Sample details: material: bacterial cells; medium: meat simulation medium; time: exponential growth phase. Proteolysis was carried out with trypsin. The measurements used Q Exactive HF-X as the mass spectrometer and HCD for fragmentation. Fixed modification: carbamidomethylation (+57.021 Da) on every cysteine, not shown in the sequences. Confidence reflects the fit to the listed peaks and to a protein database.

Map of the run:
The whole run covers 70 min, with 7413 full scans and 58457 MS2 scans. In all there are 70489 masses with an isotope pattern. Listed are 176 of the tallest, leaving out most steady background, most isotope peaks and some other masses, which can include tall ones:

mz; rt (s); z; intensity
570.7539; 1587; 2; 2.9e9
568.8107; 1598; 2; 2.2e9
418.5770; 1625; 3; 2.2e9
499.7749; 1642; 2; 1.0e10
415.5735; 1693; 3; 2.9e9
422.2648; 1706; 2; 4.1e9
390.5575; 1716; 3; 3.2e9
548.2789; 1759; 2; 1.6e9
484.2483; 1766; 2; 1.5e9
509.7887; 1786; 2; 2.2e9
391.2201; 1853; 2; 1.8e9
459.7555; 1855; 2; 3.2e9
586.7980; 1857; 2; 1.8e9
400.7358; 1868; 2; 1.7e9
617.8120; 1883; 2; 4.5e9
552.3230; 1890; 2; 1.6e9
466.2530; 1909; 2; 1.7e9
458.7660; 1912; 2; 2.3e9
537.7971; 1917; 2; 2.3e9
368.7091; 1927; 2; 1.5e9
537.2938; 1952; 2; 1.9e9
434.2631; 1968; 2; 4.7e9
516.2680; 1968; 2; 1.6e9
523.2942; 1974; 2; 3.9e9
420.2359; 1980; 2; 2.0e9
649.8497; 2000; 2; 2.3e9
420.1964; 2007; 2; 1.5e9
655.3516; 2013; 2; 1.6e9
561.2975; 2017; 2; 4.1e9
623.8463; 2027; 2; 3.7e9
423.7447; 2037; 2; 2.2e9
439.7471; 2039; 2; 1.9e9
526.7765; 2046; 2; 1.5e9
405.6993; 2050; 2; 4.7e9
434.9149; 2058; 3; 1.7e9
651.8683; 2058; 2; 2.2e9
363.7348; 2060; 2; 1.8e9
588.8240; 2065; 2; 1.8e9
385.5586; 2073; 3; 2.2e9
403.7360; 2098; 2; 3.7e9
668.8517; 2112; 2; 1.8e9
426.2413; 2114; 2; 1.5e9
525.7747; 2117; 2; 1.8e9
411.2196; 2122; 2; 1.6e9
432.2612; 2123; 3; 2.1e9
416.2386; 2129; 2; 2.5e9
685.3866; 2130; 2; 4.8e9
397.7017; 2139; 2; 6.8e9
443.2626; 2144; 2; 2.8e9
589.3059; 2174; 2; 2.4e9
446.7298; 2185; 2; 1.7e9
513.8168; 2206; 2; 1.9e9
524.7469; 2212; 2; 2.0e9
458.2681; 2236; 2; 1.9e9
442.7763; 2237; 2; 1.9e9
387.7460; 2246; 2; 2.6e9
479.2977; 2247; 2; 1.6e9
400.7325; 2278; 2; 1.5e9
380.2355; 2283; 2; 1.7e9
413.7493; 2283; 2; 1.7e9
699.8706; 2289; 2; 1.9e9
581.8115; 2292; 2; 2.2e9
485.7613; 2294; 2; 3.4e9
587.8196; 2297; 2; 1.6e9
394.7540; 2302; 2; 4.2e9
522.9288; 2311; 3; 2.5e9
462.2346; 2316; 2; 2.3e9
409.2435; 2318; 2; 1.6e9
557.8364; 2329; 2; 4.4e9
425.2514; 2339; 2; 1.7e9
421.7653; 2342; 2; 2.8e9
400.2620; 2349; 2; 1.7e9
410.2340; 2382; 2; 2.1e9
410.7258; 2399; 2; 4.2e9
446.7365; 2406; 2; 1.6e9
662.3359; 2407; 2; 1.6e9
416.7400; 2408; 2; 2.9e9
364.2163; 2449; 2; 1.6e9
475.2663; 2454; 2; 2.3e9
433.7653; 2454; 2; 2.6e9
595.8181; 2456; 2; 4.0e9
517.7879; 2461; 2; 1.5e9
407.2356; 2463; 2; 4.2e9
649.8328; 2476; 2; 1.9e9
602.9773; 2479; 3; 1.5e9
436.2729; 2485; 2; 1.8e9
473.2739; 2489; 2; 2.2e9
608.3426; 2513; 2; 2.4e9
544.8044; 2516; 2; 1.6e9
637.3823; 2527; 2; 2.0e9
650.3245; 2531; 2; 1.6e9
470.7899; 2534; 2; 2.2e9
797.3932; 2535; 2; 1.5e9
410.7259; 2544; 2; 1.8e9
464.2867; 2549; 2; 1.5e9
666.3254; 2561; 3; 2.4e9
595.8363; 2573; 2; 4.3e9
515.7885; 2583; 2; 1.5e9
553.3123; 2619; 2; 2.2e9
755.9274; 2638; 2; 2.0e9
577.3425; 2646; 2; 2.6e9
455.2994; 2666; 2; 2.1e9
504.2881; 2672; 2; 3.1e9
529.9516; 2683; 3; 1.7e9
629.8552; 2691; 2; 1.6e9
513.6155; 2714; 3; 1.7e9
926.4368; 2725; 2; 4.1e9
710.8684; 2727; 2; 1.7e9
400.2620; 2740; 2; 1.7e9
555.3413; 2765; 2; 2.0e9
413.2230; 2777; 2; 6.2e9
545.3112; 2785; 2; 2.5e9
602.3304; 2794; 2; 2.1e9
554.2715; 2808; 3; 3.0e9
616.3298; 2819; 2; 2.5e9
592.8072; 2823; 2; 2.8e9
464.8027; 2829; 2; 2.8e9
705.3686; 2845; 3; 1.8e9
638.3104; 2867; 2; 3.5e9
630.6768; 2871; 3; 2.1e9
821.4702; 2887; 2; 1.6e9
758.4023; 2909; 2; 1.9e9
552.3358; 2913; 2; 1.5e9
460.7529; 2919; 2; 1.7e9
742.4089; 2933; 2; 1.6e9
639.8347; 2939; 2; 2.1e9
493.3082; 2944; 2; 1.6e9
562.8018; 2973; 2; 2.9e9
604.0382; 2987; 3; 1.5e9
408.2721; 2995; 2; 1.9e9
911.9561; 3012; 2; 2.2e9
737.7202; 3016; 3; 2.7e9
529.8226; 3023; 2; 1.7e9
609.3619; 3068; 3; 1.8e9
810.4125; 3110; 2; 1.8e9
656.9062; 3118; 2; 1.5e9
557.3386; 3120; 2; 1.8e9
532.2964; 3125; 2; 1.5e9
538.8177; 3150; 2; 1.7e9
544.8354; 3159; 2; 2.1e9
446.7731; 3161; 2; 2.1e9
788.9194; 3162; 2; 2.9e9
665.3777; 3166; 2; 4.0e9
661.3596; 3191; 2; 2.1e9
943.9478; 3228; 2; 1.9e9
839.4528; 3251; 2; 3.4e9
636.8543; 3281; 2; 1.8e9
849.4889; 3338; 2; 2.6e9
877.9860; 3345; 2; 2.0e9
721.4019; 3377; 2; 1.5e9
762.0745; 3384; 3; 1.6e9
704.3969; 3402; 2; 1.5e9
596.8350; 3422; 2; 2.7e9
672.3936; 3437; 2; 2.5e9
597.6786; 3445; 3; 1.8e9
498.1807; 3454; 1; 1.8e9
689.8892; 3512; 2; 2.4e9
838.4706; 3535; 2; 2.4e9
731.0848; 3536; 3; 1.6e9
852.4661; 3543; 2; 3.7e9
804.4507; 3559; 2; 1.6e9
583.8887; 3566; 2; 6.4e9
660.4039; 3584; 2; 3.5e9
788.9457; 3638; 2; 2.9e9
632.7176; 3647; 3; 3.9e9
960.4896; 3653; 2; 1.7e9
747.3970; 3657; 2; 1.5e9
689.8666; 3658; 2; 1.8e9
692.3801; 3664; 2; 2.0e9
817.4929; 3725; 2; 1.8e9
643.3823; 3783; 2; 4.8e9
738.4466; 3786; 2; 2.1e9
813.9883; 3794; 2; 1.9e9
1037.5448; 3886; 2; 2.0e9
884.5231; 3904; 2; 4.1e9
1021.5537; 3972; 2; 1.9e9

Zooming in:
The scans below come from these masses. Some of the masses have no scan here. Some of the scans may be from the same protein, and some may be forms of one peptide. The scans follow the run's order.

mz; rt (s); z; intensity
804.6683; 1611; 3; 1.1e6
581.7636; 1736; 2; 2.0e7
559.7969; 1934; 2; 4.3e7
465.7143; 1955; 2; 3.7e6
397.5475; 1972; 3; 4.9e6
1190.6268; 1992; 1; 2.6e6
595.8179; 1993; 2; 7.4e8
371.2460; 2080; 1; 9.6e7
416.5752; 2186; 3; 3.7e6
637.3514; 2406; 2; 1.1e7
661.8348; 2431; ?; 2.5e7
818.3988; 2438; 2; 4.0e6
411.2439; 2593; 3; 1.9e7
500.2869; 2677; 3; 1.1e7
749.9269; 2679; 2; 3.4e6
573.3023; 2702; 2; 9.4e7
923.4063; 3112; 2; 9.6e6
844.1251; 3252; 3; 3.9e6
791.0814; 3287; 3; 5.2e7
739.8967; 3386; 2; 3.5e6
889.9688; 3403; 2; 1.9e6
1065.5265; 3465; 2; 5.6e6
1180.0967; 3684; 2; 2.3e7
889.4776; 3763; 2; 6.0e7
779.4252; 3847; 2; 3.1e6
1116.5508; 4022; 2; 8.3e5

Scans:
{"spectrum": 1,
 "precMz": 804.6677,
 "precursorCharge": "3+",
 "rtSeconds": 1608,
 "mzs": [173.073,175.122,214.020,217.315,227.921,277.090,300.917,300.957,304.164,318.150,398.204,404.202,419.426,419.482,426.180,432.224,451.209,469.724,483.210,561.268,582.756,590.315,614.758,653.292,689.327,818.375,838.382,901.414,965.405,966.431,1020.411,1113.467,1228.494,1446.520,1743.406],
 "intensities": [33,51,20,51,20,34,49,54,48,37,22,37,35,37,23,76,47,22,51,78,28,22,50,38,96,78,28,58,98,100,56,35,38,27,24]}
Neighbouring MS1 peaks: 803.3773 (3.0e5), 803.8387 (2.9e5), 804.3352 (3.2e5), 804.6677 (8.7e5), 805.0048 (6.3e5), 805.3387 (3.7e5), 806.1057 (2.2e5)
Assignments: -
Peptide: unassigned

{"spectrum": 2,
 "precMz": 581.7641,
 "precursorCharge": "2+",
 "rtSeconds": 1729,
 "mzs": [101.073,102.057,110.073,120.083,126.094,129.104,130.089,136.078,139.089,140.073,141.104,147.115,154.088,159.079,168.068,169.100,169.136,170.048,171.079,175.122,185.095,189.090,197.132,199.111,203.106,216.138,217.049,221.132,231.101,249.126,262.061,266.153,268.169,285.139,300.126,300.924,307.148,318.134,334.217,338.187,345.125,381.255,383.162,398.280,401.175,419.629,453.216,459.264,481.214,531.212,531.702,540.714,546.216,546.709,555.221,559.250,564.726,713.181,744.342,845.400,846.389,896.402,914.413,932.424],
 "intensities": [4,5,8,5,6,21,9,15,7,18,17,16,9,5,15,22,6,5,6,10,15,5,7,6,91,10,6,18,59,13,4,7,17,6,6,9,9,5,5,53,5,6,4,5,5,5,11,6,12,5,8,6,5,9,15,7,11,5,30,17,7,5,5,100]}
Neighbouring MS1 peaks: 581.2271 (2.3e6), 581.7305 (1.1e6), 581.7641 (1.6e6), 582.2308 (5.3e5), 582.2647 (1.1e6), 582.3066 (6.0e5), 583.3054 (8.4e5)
Assignments: y_1 (175.122), y_2 (338.187), y_3 (453.216), y_5 (744.342), y_7 (932.424), b_2 (231.101), b_3 (318.134), y_7-H2O (914.413), b_3-H2O (300.126), b_4-H2O (401.175), a_2 (203.106), int(ST-H2O) (171.079), int(ST) (189.090), imm(Q) (101.073), imm(E) (102.057), imm(Y) (136.078)
Peptide: TESTYQDYR, 99%

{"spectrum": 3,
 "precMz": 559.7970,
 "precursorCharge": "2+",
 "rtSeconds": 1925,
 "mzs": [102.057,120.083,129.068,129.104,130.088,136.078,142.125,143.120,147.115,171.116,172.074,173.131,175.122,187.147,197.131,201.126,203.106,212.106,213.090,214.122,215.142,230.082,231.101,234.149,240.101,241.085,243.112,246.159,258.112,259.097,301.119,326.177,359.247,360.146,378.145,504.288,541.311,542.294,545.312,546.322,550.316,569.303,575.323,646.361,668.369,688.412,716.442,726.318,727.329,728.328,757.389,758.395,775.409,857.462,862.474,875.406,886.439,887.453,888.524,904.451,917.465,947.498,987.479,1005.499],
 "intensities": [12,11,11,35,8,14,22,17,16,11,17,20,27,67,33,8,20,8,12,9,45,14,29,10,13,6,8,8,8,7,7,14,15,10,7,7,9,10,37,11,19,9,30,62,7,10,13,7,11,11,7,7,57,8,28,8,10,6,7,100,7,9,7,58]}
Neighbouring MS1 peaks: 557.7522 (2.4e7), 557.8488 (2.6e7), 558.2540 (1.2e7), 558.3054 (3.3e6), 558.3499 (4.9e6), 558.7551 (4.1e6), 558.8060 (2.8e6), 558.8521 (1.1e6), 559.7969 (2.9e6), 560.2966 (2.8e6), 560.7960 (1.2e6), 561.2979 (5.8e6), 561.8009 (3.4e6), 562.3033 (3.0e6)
Assignments: y_1 (175.122), y_2 (246.159), y_3 (359.247), y_5 (545.312), y_6 (646.361), y_7 (775.409), y_8 (904.451), y_9 (1005.499), b_2 (215.142), y_7-H2O (757.389), y_8-H2O (886.439), b_2-H2O (197.131), b_3-H2O (326.177), a_2 (187.147), int(TE-CO) (203.106), int(TE-H2O) (213.090), int(TE) (231.101), int(EE-H2O) (241.085), int(EE) (259.097), int(TEE) (360.146), imm(E) (102.057)
Peptide: ITEETGELAR, 99%
Probably co-isolated: EQSSIAETVR [z=2] - b_2 (258.112), y_4 (504.288), y_5 (575.323), y_6 (688.412), y_8 (862.474)

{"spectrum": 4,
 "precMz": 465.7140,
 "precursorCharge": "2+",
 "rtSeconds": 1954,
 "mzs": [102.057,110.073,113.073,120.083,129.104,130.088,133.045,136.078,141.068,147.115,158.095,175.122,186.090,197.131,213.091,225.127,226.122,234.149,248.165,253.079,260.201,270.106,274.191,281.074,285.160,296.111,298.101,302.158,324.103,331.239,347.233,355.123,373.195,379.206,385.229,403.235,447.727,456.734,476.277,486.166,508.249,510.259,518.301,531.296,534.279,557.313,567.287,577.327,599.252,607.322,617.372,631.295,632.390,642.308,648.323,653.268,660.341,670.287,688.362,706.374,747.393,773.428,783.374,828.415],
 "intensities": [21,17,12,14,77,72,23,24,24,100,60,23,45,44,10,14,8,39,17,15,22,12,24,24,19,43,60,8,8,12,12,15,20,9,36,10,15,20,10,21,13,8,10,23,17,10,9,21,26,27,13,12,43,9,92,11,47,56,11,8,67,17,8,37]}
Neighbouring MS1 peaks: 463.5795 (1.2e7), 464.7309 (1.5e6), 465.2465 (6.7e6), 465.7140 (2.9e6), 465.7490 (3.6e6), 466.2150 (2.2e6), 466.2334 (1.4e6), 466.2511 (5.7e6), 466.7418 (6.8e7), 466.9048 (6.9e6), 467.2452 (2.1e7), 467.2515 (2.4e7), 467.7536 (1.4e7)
Assignments: y_1 (147.115), y_2 (248.165), y_3 (379.206), y_4 (508.249), y_5 (607.322), b_2 (324.103), y_1-H2O (129.104), y_1-NH3 (130.088), a_1 (133.045), a_2 (296.111), imm(E) (102.057), imm(Y) (136.078)
Peptide: CYVEMTK, 99%
Probably co-isolated: CHGMIAIK [z=2] - y_2 (260.201), b_2 (298.101), y_3 (331.239), b_3 (355.123), b_4 (486.166), b_5 (599.252), y_6 (632.390), b_6 (670.287), b_7 (783.374)

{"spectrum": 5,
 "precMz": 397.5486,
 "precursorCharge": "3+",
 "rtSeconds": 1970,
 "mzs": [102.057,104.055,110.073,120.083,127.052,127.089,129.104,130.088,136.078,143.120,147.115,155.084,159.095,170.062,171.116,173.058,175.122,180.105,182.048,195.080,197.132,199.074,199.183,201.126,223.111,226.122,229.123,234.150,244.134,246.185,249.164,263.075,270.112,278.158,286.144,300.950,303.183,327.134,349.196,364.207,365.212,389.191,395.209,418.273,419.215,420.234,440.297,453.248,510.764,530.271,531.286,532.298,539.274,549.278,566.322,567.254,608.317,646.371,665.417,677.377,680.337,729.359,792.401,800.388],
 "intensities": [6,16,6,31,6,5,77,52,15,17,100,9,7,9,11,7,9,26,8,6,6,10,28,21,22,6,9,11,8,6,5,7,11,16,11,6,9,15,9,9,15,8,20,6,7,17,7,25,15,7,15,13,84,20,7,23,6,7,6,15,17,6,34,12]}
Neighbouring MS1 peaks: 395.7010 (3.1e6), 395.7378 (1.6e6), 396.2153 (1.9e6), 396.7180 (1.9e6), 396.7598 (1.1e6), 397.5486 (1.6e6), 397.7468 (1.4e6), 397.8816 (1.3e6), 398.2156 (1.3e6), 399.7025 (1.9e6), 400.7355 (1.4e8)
Assignments: y_1 (147.115), y_2 (278.158), y_3 (349.196), y_4 (420.234), y_5 (549.278), y_6 (677.377), y_7 (792.401), y_8²⁺ (453.248), y_9²⁺ (510.764), y_10²⁺ (539.274), b_2 (171.116), b_3 (286.144), y_1-H2O (129.104), y_1-NH3 (130.088), y_10-H2O²⁺ (530.271), a_2 (143.120), int(GD) (173.058), int(DI-CO) (201.126), int(DI) (229.123), int(DK) (244.134), imm(E) (102.057), imm(M) (104.055)
Peptide: LGDIDKEAAMK, 99%

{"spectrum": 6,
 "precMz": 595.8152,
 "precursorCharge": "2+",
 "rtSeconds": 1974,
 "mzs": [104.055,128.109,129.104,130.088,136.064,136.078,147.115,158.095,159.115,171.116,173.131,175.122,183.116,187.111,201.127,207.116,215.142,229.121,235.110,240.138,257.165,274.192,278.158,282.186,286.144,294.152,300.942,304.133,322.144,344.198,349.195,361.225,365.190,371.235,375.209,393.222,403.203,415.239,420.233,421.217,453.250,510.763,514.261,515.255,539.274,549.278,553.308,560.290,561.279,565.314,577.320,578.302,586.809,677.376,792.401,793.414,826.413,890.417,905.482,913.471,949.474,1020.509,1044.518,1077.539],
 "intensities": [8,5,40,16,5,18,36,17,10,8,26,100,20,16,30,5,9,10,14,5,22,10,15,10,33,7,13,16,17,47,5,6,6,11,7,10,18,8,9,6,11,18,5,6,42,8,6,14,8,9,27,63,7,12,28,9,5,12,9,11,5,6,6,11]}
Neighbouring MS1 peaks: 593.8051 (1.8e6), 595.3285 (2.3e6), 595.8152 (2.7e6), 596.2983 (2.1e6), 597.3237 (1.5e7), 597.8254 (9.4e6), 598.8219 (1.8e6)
The same neutral mass as scan 5, in a different charge state and at about the same time. Shared peaks include that scan's y_3, y_4, y_5, y_6, y_7, y_8²⁺, y_9²⁺ and y_10²⁺.
Assignments: y_1 (147.115), y_2 (278.158), y_3 (349.195), y_4 (420.233), y_5 (549.278), y_6 (677.376), y_7 (792.401), y_8 (905.482), y_8²⁺ (453.250), y_9 (1020.509), y_9²⁺ (510.763), y_10 (1077.539), y_10²⁺ (539.274), b_2 (171.116), b_3 (286.144), b_5 (514.261), b_9 (913.471), b_10 (1044.518), y_1-H2O (129.104), y_1-NH3 (130.088), y_4-NH3 (403.203), precursor-H2O²⁺ (586.809), imm(M) (104.055)
Peptide: LGDIDKEAAMK, 99%

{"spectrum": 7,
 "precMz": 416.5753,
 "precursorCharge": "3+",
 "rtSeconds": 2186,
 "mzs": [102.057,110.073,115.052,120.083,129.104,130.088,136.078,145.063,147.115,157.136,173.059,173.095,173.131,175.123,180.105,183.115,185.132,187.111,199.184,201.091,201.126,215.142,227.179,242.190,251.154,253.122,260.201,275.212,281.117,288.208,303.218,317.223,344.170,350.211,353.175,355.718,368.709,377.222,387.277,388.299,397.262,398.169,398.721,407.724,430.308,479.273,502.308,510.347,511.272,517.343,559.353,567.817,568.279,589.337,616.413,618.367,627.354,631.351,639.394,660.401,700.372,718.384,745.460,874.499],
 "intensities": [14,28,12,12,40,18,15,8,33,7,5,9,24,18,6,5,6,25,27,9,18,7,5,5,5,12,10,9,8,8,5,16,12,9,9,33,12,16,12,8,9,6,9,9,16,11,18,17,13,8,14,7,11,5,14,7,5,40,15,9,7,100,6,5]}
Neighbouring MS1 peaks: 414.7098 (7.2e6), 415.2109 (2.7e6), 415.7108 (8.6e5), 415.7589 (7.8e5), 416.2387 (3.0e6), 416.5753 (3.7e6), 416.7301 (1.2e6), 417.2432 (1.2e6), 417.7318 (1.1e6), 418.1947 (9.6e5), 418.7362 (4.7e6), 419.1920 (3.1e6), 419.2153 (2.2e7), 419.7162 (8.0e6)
Assignments: y_1 (147.115), y_2 (275.212), y_3 (388.299), y_4 (517.343), y_5 (616.413), y_6 (745.460), y_7 (874.499), y_8²⁺ (511.272), y_9²⁺ (567.817), b_2 (227.179), y_1-H2O (129.104), y_1-NH3 (130.088), y_8-CH4SO²⁺ (479.273), a_2 (199.184), imm(E) (102.057)
Peptide: LIM(ox)EEVELKK, 99%

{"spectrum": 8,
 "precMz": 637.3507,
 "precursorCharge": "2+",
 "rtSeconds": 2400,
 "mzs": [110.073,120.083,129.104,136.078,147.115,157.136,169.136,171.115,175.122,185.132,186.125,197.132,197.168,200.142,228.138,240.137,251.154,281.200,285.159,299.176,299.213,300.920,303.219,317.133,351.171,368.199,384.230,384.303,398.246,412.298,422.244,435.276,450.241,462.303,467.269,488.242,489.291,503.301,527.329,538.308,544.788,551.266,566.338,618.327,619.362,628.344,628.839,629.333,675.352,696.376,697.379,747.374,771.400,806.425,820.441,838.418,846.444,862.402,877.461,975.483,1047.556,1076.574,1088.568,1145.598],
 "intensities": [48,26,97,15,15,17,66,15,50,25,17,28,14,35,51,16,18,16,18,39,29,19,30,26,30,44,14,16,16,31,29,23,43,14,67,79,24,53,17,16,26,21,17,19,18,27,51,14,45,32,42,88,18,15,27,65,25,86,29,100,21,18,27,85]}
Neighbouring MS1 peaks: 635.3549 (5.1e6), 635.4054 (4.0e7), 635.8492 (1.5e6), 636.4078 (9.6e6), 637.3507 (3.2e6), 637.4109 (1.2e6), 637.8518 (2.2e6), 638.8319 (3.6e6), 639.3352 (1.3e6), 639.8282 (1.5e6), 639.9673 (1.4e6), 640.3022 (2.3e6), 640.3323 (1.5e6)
Assignments: y_1 (175.122), y_4 (503.301), y_5 (618.327), y_6 (747.374), y_7 (862.402), y_8 (975.483), y_8²⁺ (488.242), y_9 (1088.568), y_9²⁺ (544.788), y_10 (1145.598), b_2 (186.125), b_3 (299.213), b_4 (412.298), b_5 (527.329), b_7 (771.400), b_3-H2O (281.200), a_4 (384.303), precursor-H2O²⁺ (628.344), precursor-NH3²⁺ (628.839)
Peptide: KGLLDEDTLNR, 99%

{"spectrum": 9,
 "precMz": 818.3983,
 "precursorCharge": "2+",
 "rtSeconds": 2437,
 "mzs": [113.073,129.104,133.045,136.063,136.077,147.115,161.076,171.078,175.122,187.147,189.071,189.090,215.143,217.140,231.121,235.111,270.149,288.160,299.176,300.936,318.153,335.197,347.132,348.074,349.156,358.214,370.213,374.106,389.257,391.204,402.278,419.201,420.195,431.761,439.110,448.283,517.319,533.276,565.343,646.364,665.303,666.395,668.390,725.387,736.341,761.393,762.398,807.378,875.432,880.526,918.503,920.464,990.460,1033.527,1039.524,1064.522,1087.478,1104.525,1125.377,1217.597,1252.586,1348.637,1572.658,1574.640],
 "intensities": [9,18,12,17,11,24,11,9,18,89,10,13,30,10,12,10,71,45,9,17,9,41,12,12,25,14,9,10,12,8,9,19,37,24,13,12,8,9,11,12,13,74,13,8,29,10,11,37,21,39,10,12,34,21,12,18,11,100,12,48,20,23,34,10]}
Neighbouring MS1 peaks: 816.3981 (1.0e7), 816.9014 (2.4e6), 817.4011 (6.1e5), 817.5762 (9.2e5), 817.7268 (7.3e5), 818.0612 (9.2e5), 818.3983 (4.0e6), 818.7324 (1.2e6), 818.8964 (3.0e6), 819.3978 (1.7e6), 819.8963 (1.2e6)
Assignments: y_1 (175.122), y_3 (389.257), y_4 (517.319), y_5 (646.364), y_6 (761.393), y_7 (875.432), y_8 (990.460), y_10 (1217.597), y_11 (1348.637), b_2 (189.090), b_3 (288.160), b_4 (419.201), y_9-NH3 (1087.478), b_2-H2O (171.078), b_3-H2O (270.149)
Peptide: STVMLNDNDEQTLR, 99%

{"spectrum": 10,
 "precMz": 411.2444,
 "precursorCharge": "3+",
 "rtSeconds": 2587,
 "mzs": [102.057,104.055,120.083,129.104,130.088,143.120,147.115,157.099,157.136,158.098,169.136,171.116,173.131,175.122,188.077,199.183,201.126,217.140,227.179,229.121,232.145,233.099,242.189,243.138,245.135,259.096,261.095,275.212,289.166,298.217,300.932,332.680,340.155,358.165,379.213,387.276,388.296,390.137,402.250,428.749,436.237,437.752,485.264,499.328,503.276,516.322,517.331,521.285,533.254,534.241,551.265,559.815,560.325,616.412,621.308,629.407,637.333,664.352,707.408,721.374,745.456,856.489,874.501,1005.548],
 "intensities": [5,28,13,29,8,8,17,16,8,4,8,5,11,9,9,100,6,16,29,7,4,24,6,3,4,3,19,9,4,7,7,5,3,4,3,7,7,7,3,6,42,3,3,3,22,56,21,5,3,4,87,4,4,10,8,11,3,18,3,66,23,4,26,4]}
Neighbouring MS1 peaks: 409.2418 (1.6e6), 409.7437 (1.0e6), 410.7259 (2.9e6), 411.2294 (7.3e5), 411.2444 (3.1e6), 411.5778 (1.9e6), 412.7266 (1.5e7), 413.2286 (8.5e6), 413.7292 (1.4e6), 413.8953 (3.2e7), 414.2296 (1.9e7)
Compared with scan 7, the neutral mass is about 15.99 Da lighter. Shared peaks include that scan's b_2, y_1, y_2, y_3, y_5, y_6 and y_7. Moved by the same mass, divided by the ion's charge: that scan's y_8²⁺ to 503.276, y_9²⁺ to 559.815.
Assignments: y_1 (147.115), y_2 (275.212), y_3 (388.296), y_5 (616.412), y_6 (745.456), y_7 (874.501), y_7²⁺ (437.752), y_8 (1005.548), y_8²⁺ (503.276), y_9²⁺ (559.815), b_2 (227.179), y_1-H2O (129.104), y_1-NH3 (130.088), y_4-H2O (499.328), y_7-H2O (856.489), y_7-H2O²⁺ (428.749), a_2 (199.183), int(EEV-H2O) (340.155), int(EEV) (358.165), int(MEE) (390.137), imm(E) (102.057), imm(M) (104.055)
Peptide: LIMEEVELKK, 99%

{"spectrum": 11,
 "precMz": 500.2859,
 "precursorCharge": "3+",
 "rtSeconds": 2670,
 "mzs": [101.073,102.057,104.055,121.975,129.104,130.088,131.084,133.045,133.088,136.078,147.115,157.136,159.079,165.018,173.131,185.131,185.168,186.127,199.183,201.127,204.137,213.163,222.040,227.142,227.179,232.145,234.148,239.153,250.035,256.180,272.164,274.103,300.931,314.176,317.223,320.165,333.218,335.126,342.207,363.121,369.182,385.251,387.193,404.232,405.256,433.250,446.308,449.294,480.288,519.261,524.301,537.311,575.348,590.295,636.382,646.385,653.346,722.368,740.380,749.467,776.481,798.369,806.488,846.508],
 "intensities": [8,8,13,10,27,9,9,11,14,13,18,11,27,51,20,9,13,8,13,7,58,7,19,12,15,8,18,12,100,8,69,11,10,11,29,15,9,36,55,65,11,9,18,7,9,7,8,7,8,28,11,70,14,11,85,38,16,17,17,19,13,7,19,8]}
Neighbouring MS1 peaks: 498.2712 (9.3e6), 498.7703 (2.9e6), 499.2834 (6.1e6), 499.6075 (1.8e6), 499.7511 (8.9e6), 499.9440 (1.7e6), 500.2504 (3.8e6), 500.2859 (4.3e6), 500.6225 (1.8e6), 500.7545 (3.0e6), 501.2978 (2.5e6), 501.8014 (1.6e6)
Assignments: y_1 (147.115), y_2 (234.148), y_3 (333.218), y_4 (446.308), y_5 (575.348), y_6 (646.385), y_8 (846.508), b_2 (256.180), b_5 (524.301), b_6 (653.346), b_7 (740.380), y_1-H2O (129.104), y_1-NH3 (130.088), b_2-NH3 (239.153), b_7-H2O (722.368), imm(E) (102.057)
Peptide: VRPNGESLAELVSK, 90%

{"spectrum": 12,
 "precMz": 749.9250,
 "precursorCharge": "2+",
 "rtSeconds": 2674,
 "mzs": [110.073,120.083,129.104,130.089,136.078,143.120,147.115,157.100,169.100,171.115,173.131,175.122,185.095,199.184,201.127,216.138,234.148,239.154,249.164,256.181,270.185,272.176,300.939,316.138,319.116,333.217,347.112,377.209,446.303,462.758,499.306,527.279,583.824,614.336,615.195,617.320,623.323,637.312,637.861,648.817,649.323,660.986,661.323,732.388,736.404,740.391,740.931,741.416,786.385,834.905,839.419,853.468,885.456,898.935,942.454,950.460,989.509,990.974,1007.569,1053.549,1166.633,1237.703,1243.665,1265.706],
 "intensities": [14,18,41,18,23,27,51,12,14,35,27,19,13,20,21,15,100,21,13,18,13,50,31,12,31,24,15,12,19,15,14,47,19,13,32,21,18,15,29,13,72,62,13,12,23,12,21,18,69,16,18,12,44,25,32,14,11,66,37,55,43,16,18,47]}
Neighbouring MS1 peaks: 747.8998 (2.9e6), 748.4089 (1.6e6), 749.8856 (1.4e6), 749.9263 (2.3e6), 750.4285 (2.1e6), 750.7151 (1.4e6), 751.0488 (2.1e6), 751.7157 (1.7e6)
The same neutral mass as scan 11, in a different charge state and at about the same time. Shared peaks include scan 11's b_2, y_1, y_2, y_3 and y_4.
Assignments: y_1 (147.115), y_2 (234.148), y_3 (333.217), y_4 (446.303), y_12 (1243.665), b_2 (256.181), b_8 (853.468), b_9²⁺ (462.758), b_10 (1053.549), b_10²⁺ (527.279), b_11 (1166.633), b_11²⁺ (583.824), b_12 (1265.706), y_1-H2O (129.104), y_1-NH3 (130.089), y_2-H2O (216.138), b_2-NH3 (239.154), a_12 (1237.703), precursor-NH3²⁺ (741.416)
Peptide: VRPNGESLAELVSK, 90%

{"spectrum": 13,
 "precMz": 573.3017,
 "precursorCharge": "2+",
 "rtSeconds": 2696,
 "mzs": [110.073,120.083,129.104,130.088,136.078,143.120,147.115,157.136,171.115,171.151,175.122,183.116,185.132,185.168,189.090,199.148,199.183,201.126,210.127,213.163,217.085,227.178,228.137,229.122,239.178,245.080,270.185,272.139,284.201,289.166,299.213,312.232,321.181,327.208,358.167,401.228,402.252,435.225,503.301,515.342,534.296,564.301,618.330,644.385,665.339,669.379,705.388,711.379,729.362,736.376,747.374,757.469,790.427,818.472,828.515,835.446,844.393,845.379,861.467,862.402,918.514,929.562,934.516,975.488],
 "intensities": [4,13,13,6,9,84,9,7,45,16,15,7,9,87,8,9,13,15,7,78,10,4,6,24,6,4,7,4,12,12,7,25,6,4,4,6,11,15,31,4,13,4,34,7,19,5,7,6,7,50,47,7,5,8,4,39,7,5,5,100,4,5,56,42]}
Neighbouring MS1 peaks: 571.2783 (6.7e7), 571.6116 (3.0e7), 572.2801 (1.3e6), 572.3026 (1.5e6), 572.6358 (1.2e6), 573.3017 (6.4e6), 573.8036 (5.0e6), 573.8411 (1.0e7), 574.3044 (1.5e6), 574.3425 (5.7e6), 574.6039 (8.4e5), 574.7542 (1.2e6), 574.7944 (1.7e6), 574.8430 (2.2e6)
Against scan 8, the neutral mass is about 128.10 Da lighter. Recurring here: that scan's y_1, y_4, y_5, y_6, y_7 and y_8. Moved by the same mass: scan 8's b_3 to 171.115 (b_2 here), b_4 to 284.201 (b_3 here).
Assignments: y_1 (175.122), y_2 (289.166), y_3 (402.252), y_4 (503.301), y_5 (618.330), y_6 (747.374), y_7 (862.402), y_8 (975.488), b_2 (171.115), b_3 (284.201), y_2-NH3 (272.139), y_6-H2O (729.362), y_7-H2O (844.393), y_7-NH3 (845.379), a_2 (143.120), precursor-H2O²⁺ (564.301), int(LDE) (358.167)
Peptide: GLLDEDTLNR, 99%
Probably co-isolated: VIVVAMVNSSK [z=2] - y_1 (147.115), b_2 (213.163), b_3 (312.232), y_3 (321.181), y_4 (435.225), y_5 (534.296), y_6 (665.339), y_7 (736.376), y_8 (835.446), y_9 (934.516)

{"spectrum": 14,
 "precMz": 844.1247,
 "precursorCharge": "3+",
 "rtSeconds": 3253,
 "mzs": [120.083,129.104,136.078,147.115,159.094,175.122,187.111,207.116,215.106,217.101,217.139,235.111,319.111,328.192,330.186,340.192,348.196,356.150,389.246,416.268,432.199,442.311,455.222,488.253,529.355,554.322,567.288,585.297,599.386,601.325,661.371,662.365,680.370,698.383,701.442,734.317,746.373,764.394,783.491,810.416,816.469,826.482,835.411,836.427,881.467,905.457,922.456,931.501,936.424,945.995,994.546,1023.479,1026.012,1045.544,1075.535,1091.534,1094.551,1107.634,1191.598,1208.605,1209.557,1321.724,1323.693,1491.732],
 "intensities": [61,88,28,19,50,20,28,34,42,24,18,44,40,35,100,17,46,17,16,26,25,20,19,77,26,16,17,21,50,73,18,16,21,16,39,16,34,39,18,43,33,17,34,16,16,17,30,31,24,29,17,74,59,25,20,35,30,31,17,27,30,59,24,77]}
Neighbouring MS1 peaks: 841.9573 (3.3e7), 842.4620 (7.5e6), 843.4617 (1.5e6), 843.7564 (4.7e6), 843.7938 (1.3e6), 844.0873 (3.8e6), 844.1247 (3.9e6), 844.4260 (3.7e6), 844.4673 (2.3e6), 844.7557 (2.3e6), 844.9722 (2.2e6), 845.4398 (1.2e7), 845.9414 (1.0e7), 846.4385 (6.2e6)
Assignments: y_1 (147.115), y_5 (601.325), y_6 (764.394), y_8 (922.456), y_10 (1094.551), b_2 (215.106), b_3 (328.192), b_10 (1107.634), b_10²⁺ (554.322), b_12 (1321.724), b_12²⁺ (661.371), y_1-H2O (129.104), y_6-H2O (746.373), a_2 (187.111), int(PEE) (356.150), int(PEEV) (455.222), imm(Y) (136.078)
Peptide: DVILNRPIADVDIATSAYPEEVK with an M+2 precursor, 90%

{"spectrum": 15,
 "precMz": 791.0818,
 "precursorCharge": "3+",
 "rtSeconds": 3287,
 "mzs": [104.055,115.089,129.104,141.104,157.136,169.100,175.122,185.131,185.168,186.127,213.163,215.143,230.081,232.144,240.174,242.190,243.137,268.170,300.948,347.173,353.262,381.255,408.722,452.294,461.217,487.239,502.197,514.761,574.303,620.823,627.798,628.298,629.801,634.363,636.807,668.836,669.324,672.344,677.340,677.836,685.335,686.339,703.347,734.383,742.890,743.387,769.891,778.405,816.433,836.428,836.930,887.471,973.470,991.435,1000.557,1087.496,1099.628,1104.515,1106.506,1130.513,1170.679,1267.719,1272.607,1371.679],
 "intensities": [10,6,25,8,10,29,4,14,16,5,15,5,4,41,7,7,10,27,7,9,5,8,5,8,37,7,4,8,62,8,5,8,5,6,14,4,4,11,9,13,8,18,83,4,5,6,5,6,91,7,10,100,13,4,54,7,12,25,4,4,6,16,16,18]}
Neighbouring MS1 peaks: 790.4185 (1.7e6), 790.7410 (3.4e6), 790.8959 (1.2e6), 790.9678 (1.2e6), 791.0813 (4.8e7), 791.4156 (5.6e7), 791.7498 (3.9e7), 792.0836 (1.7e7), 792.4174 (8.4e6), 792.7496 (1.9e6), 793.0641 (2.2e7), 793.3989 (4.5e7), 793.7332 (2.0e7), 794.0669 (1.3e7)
Assignments: y_1 (175.122), y_2 (232.144), y_3 (347.173), y_4 (461.217), y_5 (574.303), y_6 (703.347), y_7 (816.433), y_7²⁺ (408.722), y_8 (887.471), y_9 (1000.557), y_10 (1099.628), y_12 (1267.719), y_12²⁺ (634.363), b_2 (242.190), b_9 (973.470), b_9²⁺ (487.239), b_10 (1104.515), b_12 (1272.607), b_12²⁺ (636.807), b_13 (1371.679), b_13²⁺ (686.339), b_14²⁺ (742.890), b_15²⁺ (778.405), y_6-H2O (685.335), b_10-NH3 (1087.496), b_12-H2O²⁺ (627.798), b_12-NH3²⁺ (628.298), b_13-H2O²⁺ (677.340), b_13-NH3²⁺ (677.836), b_15-NH3²⁺ (769.891), int(PA-CO) (141.104), int(IA-CO) (157.136), int(PA) (169.100), int(IA) (185.131), int(VI-CO) (185.168), int(VI) (213.163), int(LE-CO) (215.143), int(ND) (230.081), int(LE) (243.137), int(PAV) (268.170), int(PAVI) (381.255), int(PAVIA) (452.294), imm(M) (104.055), b_14²⁺ iso1 (743.387)
Peptide: LKETTGNNDMPAVIALELNDGR, 98%

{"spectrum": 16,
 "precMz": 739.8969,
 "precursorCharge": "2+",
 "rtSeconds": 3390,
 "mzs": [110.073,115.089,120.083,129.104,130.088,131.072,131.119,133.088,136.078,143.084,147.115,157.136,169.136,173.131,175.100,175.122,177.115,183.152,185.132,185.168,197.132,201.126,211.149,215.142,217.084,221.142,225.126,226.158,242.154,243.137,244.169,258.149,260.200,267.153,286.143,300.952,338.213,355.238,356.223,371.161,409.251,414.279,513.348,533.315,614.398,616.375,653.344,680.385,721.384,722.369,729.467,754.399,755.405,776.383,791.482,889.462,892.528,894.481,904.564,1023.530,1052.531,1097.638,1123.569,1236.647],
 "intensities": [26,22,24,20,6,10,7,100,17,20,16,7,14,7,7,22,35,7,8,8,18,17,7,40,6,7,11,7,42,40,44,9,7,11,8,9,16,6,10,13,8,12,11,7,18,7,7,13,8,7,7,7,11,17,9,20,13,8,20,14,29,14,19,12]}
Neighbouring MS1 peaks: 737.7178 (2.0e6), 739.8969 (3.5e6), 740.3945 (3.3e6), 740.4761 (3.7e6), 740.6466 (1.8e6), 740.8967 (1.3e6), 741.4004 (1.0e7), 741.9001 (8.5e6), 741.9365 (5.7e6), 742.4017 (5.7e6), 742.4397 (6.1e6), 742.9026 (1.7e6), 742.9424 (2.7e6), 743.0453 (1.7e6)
Assignments: y_1 (147.115), y_2 (260.200), y_6 (776.383), y_7 (889.462), y_8 (1052.531), y_9 (1123.569), y_10 (1236.647), b_2 (243.137), b_3 (356.223), y_1-H2O (129.104), y_1-NH3 (130.088), b_2-H2O (225.126), b_3-H2O (338.213), b_4-H2O (409.251), a_2 (215.142), imm(Y) (136.078)
Peptide: ELLAYLEEEEIK, 99%

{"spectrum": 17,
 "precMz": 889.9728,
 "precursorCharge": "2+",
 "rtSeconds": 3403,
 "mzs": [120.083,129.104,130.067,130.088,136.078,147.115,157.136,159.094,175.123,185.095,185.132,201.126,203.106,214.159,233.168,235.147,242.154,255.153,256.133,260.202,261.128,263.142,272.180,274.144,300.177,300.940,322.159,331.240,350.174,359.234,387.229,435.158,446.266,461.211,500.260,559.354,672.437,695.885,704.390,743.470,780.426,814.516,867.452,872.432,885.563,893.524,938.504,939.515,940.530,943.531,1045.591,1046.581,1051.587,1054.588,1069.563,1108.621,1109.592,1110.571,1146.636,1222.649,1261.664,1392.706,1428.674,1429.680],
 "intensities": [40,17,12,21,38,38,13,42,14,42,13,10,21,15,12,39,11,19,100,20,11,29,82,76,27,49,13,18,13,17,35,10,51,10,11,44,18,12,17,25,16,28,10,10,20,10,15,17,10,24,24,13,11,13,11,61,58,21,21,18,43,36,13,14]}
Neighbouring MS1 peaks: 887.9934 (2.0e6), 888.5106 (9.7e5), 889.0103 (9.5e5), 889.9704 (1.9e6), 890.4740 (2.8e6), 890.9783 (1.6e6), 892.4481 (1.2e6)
Assignments: y_1 (147.115), y_2 (260.202), y_3 (331.240), y_4 (446.266), y_5 (559.354), y_6 (672.437), y_7 (743.470), y_8 (814.516), y_9 (885.563), y_10 (1045.591), y_11 (1146.636), y_12 (1261.664), y_13 (1392.706), b_2 (203.106), b_3 (274.144), b_4 (387.229), y_1-H2O (129.104), y_1-NH3 (130.088), b_2-H2O (185.095), b_3-H2O (256.133), b_5-H2O (500.260), a_4 (359.234), int(AL-CO) (157.136), int(AL) (185.132), int(LMDT) (461.211)
Peptide: TTALMDTCAAAILN(deam)AIK, 99%

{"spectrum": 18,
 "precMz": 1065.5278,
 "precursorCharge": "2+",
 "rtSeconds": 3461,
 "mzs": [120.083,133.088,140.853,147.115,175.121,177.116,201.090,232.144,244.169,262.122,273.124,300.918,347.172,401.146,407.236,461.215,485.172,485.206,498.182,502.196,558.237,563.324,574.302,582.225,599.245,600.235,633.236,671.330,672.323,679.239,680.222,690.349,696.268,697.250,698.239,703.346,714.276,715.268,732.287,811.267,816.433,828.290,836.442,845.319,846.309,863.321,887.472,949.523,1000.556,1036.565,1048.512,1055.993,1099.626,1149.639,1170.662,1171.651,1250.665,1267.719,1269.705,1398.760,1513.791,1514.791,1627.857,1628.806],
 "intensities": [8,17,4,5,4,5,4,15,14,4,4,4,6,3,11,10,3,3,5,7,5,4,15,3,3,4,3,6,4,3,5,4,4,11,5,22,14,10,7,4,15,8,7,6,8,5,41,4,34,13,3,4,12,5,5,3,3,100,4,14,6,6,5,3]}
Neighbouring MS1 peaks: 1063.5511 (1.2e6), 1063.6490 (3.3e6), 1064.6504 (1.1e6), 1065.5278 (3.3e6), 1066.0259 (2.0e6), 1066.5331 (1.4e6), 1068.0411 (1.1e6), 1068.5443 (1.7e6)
Compared with scan 15, the neutral mass is about 241.18 Da lighter. Recurring here: scan 15's y_4, y_5, y_6, y_7, y_8, y_9, y_10 and y_12. Moved by the same mass: scan 15's b_9 to 732.287 (b_7 here).
Assignments: y_1 (175.121), y_2 (232.144), y_3 (347.172), y_4 (461.215), y_5 (574.302), y_6 (703.346), y_7 (816.433), y_8 (887.472), y_9 (1000.556), y_10 (1099.626), y_11 (1170.662), y_12 (1267.719), y_13 (1398.760), y_14 (1513.791), b_7 (732.287), b_5-H2O (485.206), b_6-H2O (599.245), b_6-NH3 (600.235), b_7-H2O (714.276), b_7-NH3 (715.268), b_8-H2O (845.319), b_8-NH3 (846.309), int(TGN) (273.124), int(GNND) (401.146), y_14 iso1 (1514.791)
Peptide: ETTGNNDMPAVIALELNDGR, 99%

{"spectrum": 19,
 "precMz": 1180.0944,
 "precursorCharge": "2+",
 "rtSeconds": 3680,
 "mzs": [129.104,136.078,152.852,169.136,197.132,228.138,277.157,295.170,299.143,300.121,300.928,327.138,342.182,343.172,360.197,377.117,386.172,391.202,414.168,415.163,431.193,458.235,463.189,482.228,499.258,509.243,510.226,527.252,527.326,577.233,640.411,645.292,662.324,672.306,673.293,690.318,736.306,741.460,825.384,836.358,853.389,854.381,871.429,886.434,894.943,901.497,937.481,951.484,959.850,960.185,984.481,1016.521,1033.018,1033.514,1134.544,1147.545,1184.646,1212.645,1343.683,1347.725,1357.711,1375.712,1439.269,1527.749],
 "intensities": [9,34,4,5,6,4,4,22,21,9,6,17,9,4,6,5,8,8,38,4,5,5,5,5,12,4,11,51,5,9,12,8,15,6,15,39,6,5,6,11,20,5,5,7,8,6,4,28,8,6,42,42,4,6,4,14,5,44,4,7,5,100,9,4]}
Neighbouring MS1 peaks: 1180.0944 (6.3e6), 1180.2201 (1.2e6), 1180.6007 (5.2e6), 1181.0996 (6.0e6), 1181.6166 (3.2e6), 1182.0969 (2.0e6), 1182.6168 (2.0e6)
Assignments: y_2 (295.170), y_3 (458.235), y_8 (984.481), y_9 (1147.545), b_5 (527.326), b_6 (640.411), b_7 (741.460), b_8 (901.497), b_9 (1016.521), b_11 (1212.645), b_12 (1375.712), b_16²⁺ (894.943), b_17²⁺ (951.484), b_18²⁺ (1033.018), y_2-H2O (277.157), b_12-H2O (1357.711), b_16-NH3²⁺ (886.434), a_11 (1184.646), a_12 (1347.725), int(PV-CO) (169.136), int(PV) (197.132), int(NL) (228.138), int(YY-CO) (299.143), int(PSD) (300.121), int(YY) (327.138), int(PVY) (360.197), int(TCD) (377.117), int(NLY) (391.202), int(PSDN) (414.168), int(YPSD) (463.189), int(PSDNL) (527.252), int(PSDNLY) (690.318), imm(Y) (136.078), b_18²⁺ iso1 (1033.514)
Peptide: KLGLDITCDPVYPSDNLYYI, 99%

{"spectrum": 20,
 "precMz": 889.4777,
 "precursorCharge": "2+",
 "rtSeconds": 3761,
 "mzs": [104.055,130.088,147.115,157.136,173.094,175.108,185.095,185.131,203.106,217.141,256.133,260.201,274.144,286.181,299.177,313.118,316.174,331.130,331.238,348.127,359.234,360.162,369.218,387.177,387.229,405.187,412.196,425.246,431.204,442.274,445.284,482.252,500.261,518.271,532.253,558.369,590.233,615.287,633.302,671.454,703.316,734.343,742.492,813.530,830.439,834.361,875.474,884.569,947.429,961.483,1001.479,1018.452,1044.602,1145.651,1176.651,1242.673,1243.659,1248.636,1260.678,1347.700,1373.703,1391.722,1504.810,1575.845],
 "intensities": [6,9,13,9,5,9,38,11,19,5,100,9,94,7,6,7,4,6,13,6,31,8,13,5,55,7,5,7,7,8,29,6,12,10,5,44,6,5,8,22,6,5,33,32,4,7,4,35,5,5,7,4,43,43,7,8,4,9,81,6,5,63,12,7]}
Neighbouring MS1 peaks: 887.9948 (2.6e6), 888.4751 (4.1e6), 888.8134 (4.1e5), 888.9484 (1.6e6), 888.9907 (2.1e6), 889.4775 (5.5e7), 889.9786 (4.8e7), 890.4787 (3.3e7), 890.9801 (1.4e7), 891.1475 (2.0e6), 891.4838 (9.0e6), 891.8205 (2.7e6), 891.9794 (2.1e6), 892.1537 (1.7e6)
Compared with scan 17, this peptide measures about 0.99 Da lighter. The peaks in common include that scan's b_2, b_3, b_4, y_1, y_2 and y_3. Shifted by that mass: scan 17's y_4 to 445.284, y_5 to 558.369, y_6 to 671.454, y_7 to 742.492, y_8 to 813.530.
Assignments: y_1 (147.115), y_2 (260.201), y_3 (331.238), y_4 (445.284), y_5 (558.369), y_6 (671.454), y_7 (742.492), y_8 (813.530), y_9 (884.569), y_10 (1044.602), y_11 (1145.651), y_12 (1260.678), y_13 (1391.722), y_14 (1504.810), y_15 (1575.845), b_2 (203.106), b_3 (274.144), b_4 (387.229), b_5 (518.271), b_6 (633.302), b_7 (734.343), y_1-NH3 (130.088), y_12-H2O (1242.673), y_12-NH3 (1243.659), y_13-H2O (1373.703), y_16-NH3²⁺ (830.439), b_2-H2O (185.095), b_3-H2O (256.133), b_4-H2O (369.218), b_5-H2O (500.261), b_6-H2O (615.287), b_10-H2O (1018.452), a_2 (175.108), a_4 (359.234), int(AL-CO) (157.136), int(TA) (173.094), int(AL) (185.131), int(TAL) (286.181), int(LNA) (299.177), int(ALM) (316.174), int(MDT) (348.127), int(LMD) (360.162), int(ALMD) (431.204), imm(M) (104.055)
Peptide: TTALMDTCAAAILNAIK, 99%

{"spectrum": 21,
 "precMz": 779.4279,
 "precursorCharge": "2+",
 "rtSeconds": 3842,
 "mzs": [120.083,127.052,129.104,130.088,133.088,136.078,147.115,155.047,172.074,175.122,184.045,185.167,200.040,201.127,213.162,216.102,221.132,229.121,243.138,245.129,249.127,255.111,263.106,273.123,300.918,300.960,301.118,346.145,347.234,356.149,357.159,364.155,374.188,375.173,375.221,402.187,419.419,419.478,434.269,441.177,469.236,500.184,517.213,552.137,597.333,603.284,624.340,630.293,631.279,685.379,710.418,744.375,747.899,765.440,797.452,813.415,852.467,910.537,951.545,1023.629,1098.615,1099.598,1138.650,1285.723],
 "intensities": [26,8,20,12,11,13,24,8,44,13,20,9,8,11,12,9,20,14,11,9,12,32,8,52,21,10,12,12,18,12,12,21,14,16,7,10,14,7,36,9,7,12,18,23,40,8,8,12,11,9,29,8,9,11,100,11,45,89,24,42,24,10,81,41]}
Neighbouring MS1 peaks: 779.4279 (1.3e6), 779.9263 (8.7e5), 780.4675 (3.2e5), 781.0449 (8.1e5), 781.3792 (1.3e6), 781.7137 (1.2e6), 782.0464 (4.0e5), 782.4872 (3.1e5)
Assignments: y_1 (147.115), y_3 (347.234), y_4 (434.269), y_5 (597.333), y_6 (710.418), y_7 (797.452), y_8 (910.537), y_9 (1023.629), y_10 (1138.650), y_11 (1285.723), b_2 (172.074), b_3 (273.123), y_1-H2O (129.104), y_1-NH3 (130.088), y_12-NH3²⁺ (685.379), b_2-NH3 (155.047), b_3-H2O (255.111), b_4-H2O (402.187), b_5-H2O (517.213), b_6-H2O (630.293), b_6-NH3 (631.279), a_3 (245.129), int(LS) (201.127), int(NT) (216.102), int(TF-CO) (221.132), int(DL) (229.121), int(TF) (249.127), int(FD) (263.106), int(TFD-H2O) (346.145), int(TFD) (364.155), imm(F) (120.083), imm(Y) (136.078)
Peptide: GNTFDLLSLYSSLK, 90%

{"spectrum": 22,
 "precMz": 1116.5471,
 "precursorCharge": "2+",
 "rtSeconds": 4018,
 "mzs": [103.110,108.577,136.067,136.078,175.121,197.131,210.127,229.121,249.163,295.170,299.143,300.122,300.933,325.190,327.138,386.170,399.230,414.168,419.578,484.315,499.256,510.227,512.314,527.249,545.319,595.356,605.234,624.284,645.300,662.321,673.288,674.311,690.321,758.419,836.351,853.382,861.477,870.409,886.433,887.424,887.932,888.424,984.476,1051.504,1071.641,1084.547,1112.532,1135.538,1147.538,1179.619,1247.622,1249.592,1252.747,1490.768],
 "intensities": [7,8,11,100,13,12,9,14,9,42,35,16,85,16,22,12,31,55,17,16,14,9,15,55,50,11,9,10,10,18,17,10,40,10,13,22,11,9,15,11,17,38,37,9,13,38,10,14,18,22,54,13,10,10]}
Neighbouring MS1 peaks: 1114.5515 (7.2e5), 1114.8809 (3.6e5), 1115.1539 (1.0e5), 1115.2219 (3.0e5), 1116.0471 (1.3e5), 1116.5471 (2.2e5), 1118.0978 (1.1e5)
Assignments: y_2 (295.170), y_7 (887.424), y_8 (984.476), y_9 (1147.538), b_4 (399.230), b_5 (512.314), b_8 (888.424), b_10 (1084.547), b_11 (1247.622), b_6-H2O (595.356), b_8-H2O (870.409), a_5 (484.315), int(PSD) (300.122), int(PSDN) (414.168), int(PSDNL) (527.249), int(PSDNLY) (690.321), imm(Y) (136.078)
Peptide: LGLDITCDPVYPSDNLYYI with an M+1 precursor, 90%

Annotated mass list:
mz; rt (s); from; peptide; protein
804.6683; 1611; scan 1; unknown; -
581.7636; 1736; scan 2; TESTYQDYR; cca
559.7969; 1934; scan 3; ITEETGELAR; Nucleotide pyrophosphohydrolase (A0A1D2L5L0)
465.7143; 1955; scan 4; CYVEMTK; cca
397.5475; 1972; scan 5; LGDIDKEAAMK; Heptaprenyl diphosphate synthase (A0A1D2L037)
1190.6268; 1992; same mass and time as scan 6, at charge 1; LGDIDKEAAMK; Heptaprenyl diphosphate synthase (A0A1D2L037)
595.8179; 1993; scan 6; LGDIDKEAAMK; Heptaprenyl diphosphate synthase (A0A1D2L037)
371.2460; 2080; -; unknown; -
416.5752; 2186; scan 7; LIM(ox)EEVELKK; DUF1846 domain-containing protein (A0A1D2LNM7)
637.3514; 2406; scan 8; KGLLDEDTLNR; DUF1846 domain-containing protein (A0A1D2LNM7)
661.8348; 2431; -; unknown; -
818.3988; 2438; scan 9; STVMLNDNDEQTLR; DUF1846 domain-containing protein (A0A1D2LNM7)
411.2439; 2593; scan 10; LIMEEVELKK; DUF1846 domain-containing protein (A0A1D2LNM7)
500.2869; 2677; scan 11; VRPNGESLAELVSK; nanE
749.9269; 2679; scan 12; VRPNGESLAELVSK; nanE
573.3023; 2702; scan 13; GLLDEDTLNR; DUF1846 domain-containing protein (A0A1D2LNM7)
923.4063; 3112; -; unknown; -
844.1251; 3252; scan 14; DVILNRPIADVDIATSAYPEEVK with an M+2 precursor; cca
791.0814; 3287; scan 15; LKETTGNNDMPAVIALELNDGR; DUF1846 domain-containing protein (A0A1D2LNM7)
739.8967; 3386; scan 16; ELLAYLEEEEIK; eutP
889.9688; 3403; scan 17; TTALMDTCAAAILN(deam)AIK; DUF1846 domain-containing protein (A0A1D2LNM7)
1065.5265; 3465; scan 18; ETTGNNDMPAVIALELNDGR; DUF1846 domain-containing protein (A0A1D2LNM7)
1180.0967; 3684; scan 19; KLGLDITCDPVYPSDNLYYI; DUF1846 domain-containing protein (A0A1D2LNM7)
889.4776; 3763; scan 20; TTALMDTCAAAILNAIK; DUF1846 domain-containing protein (A0A1D2LNM7)
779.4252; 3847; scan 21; GNTFDLLSLYSSLK; Heptaprenyl diphosphate synthase (A0A1D2L037)
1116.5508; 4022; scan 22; LGLDITCDPVYPSDNLYYI with an M+1 precursor; DUF1846 domain-containing protein (A0A1D2LNM7)

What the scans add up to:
- Scans 2, 4 and 14: 3 peptides of CCA-adding enzyme (cca, A0A1D2KUV8). These scans cover residues 32-54, 86-94 and 196-202 of its 392 residues.
- Scans 5, 6 and 21: 2 peptides of Heptaprenyl diphosphate synthase (CNY62_09835, A0A1D2L037). These scans cover residues 6-19 and 67-77 of its 328 residues.
- Scans 7, 8, 9, 10, 13, 15, 17, 18, 19, 20 and 22: 9 peptides of DUF1846 domain-containing protein (BTBSAS_50129, A0A1D2LNM7). These scans cover residues 317-327, 330-339, 355-376, 382-398 and 469-502 of its 502 residues.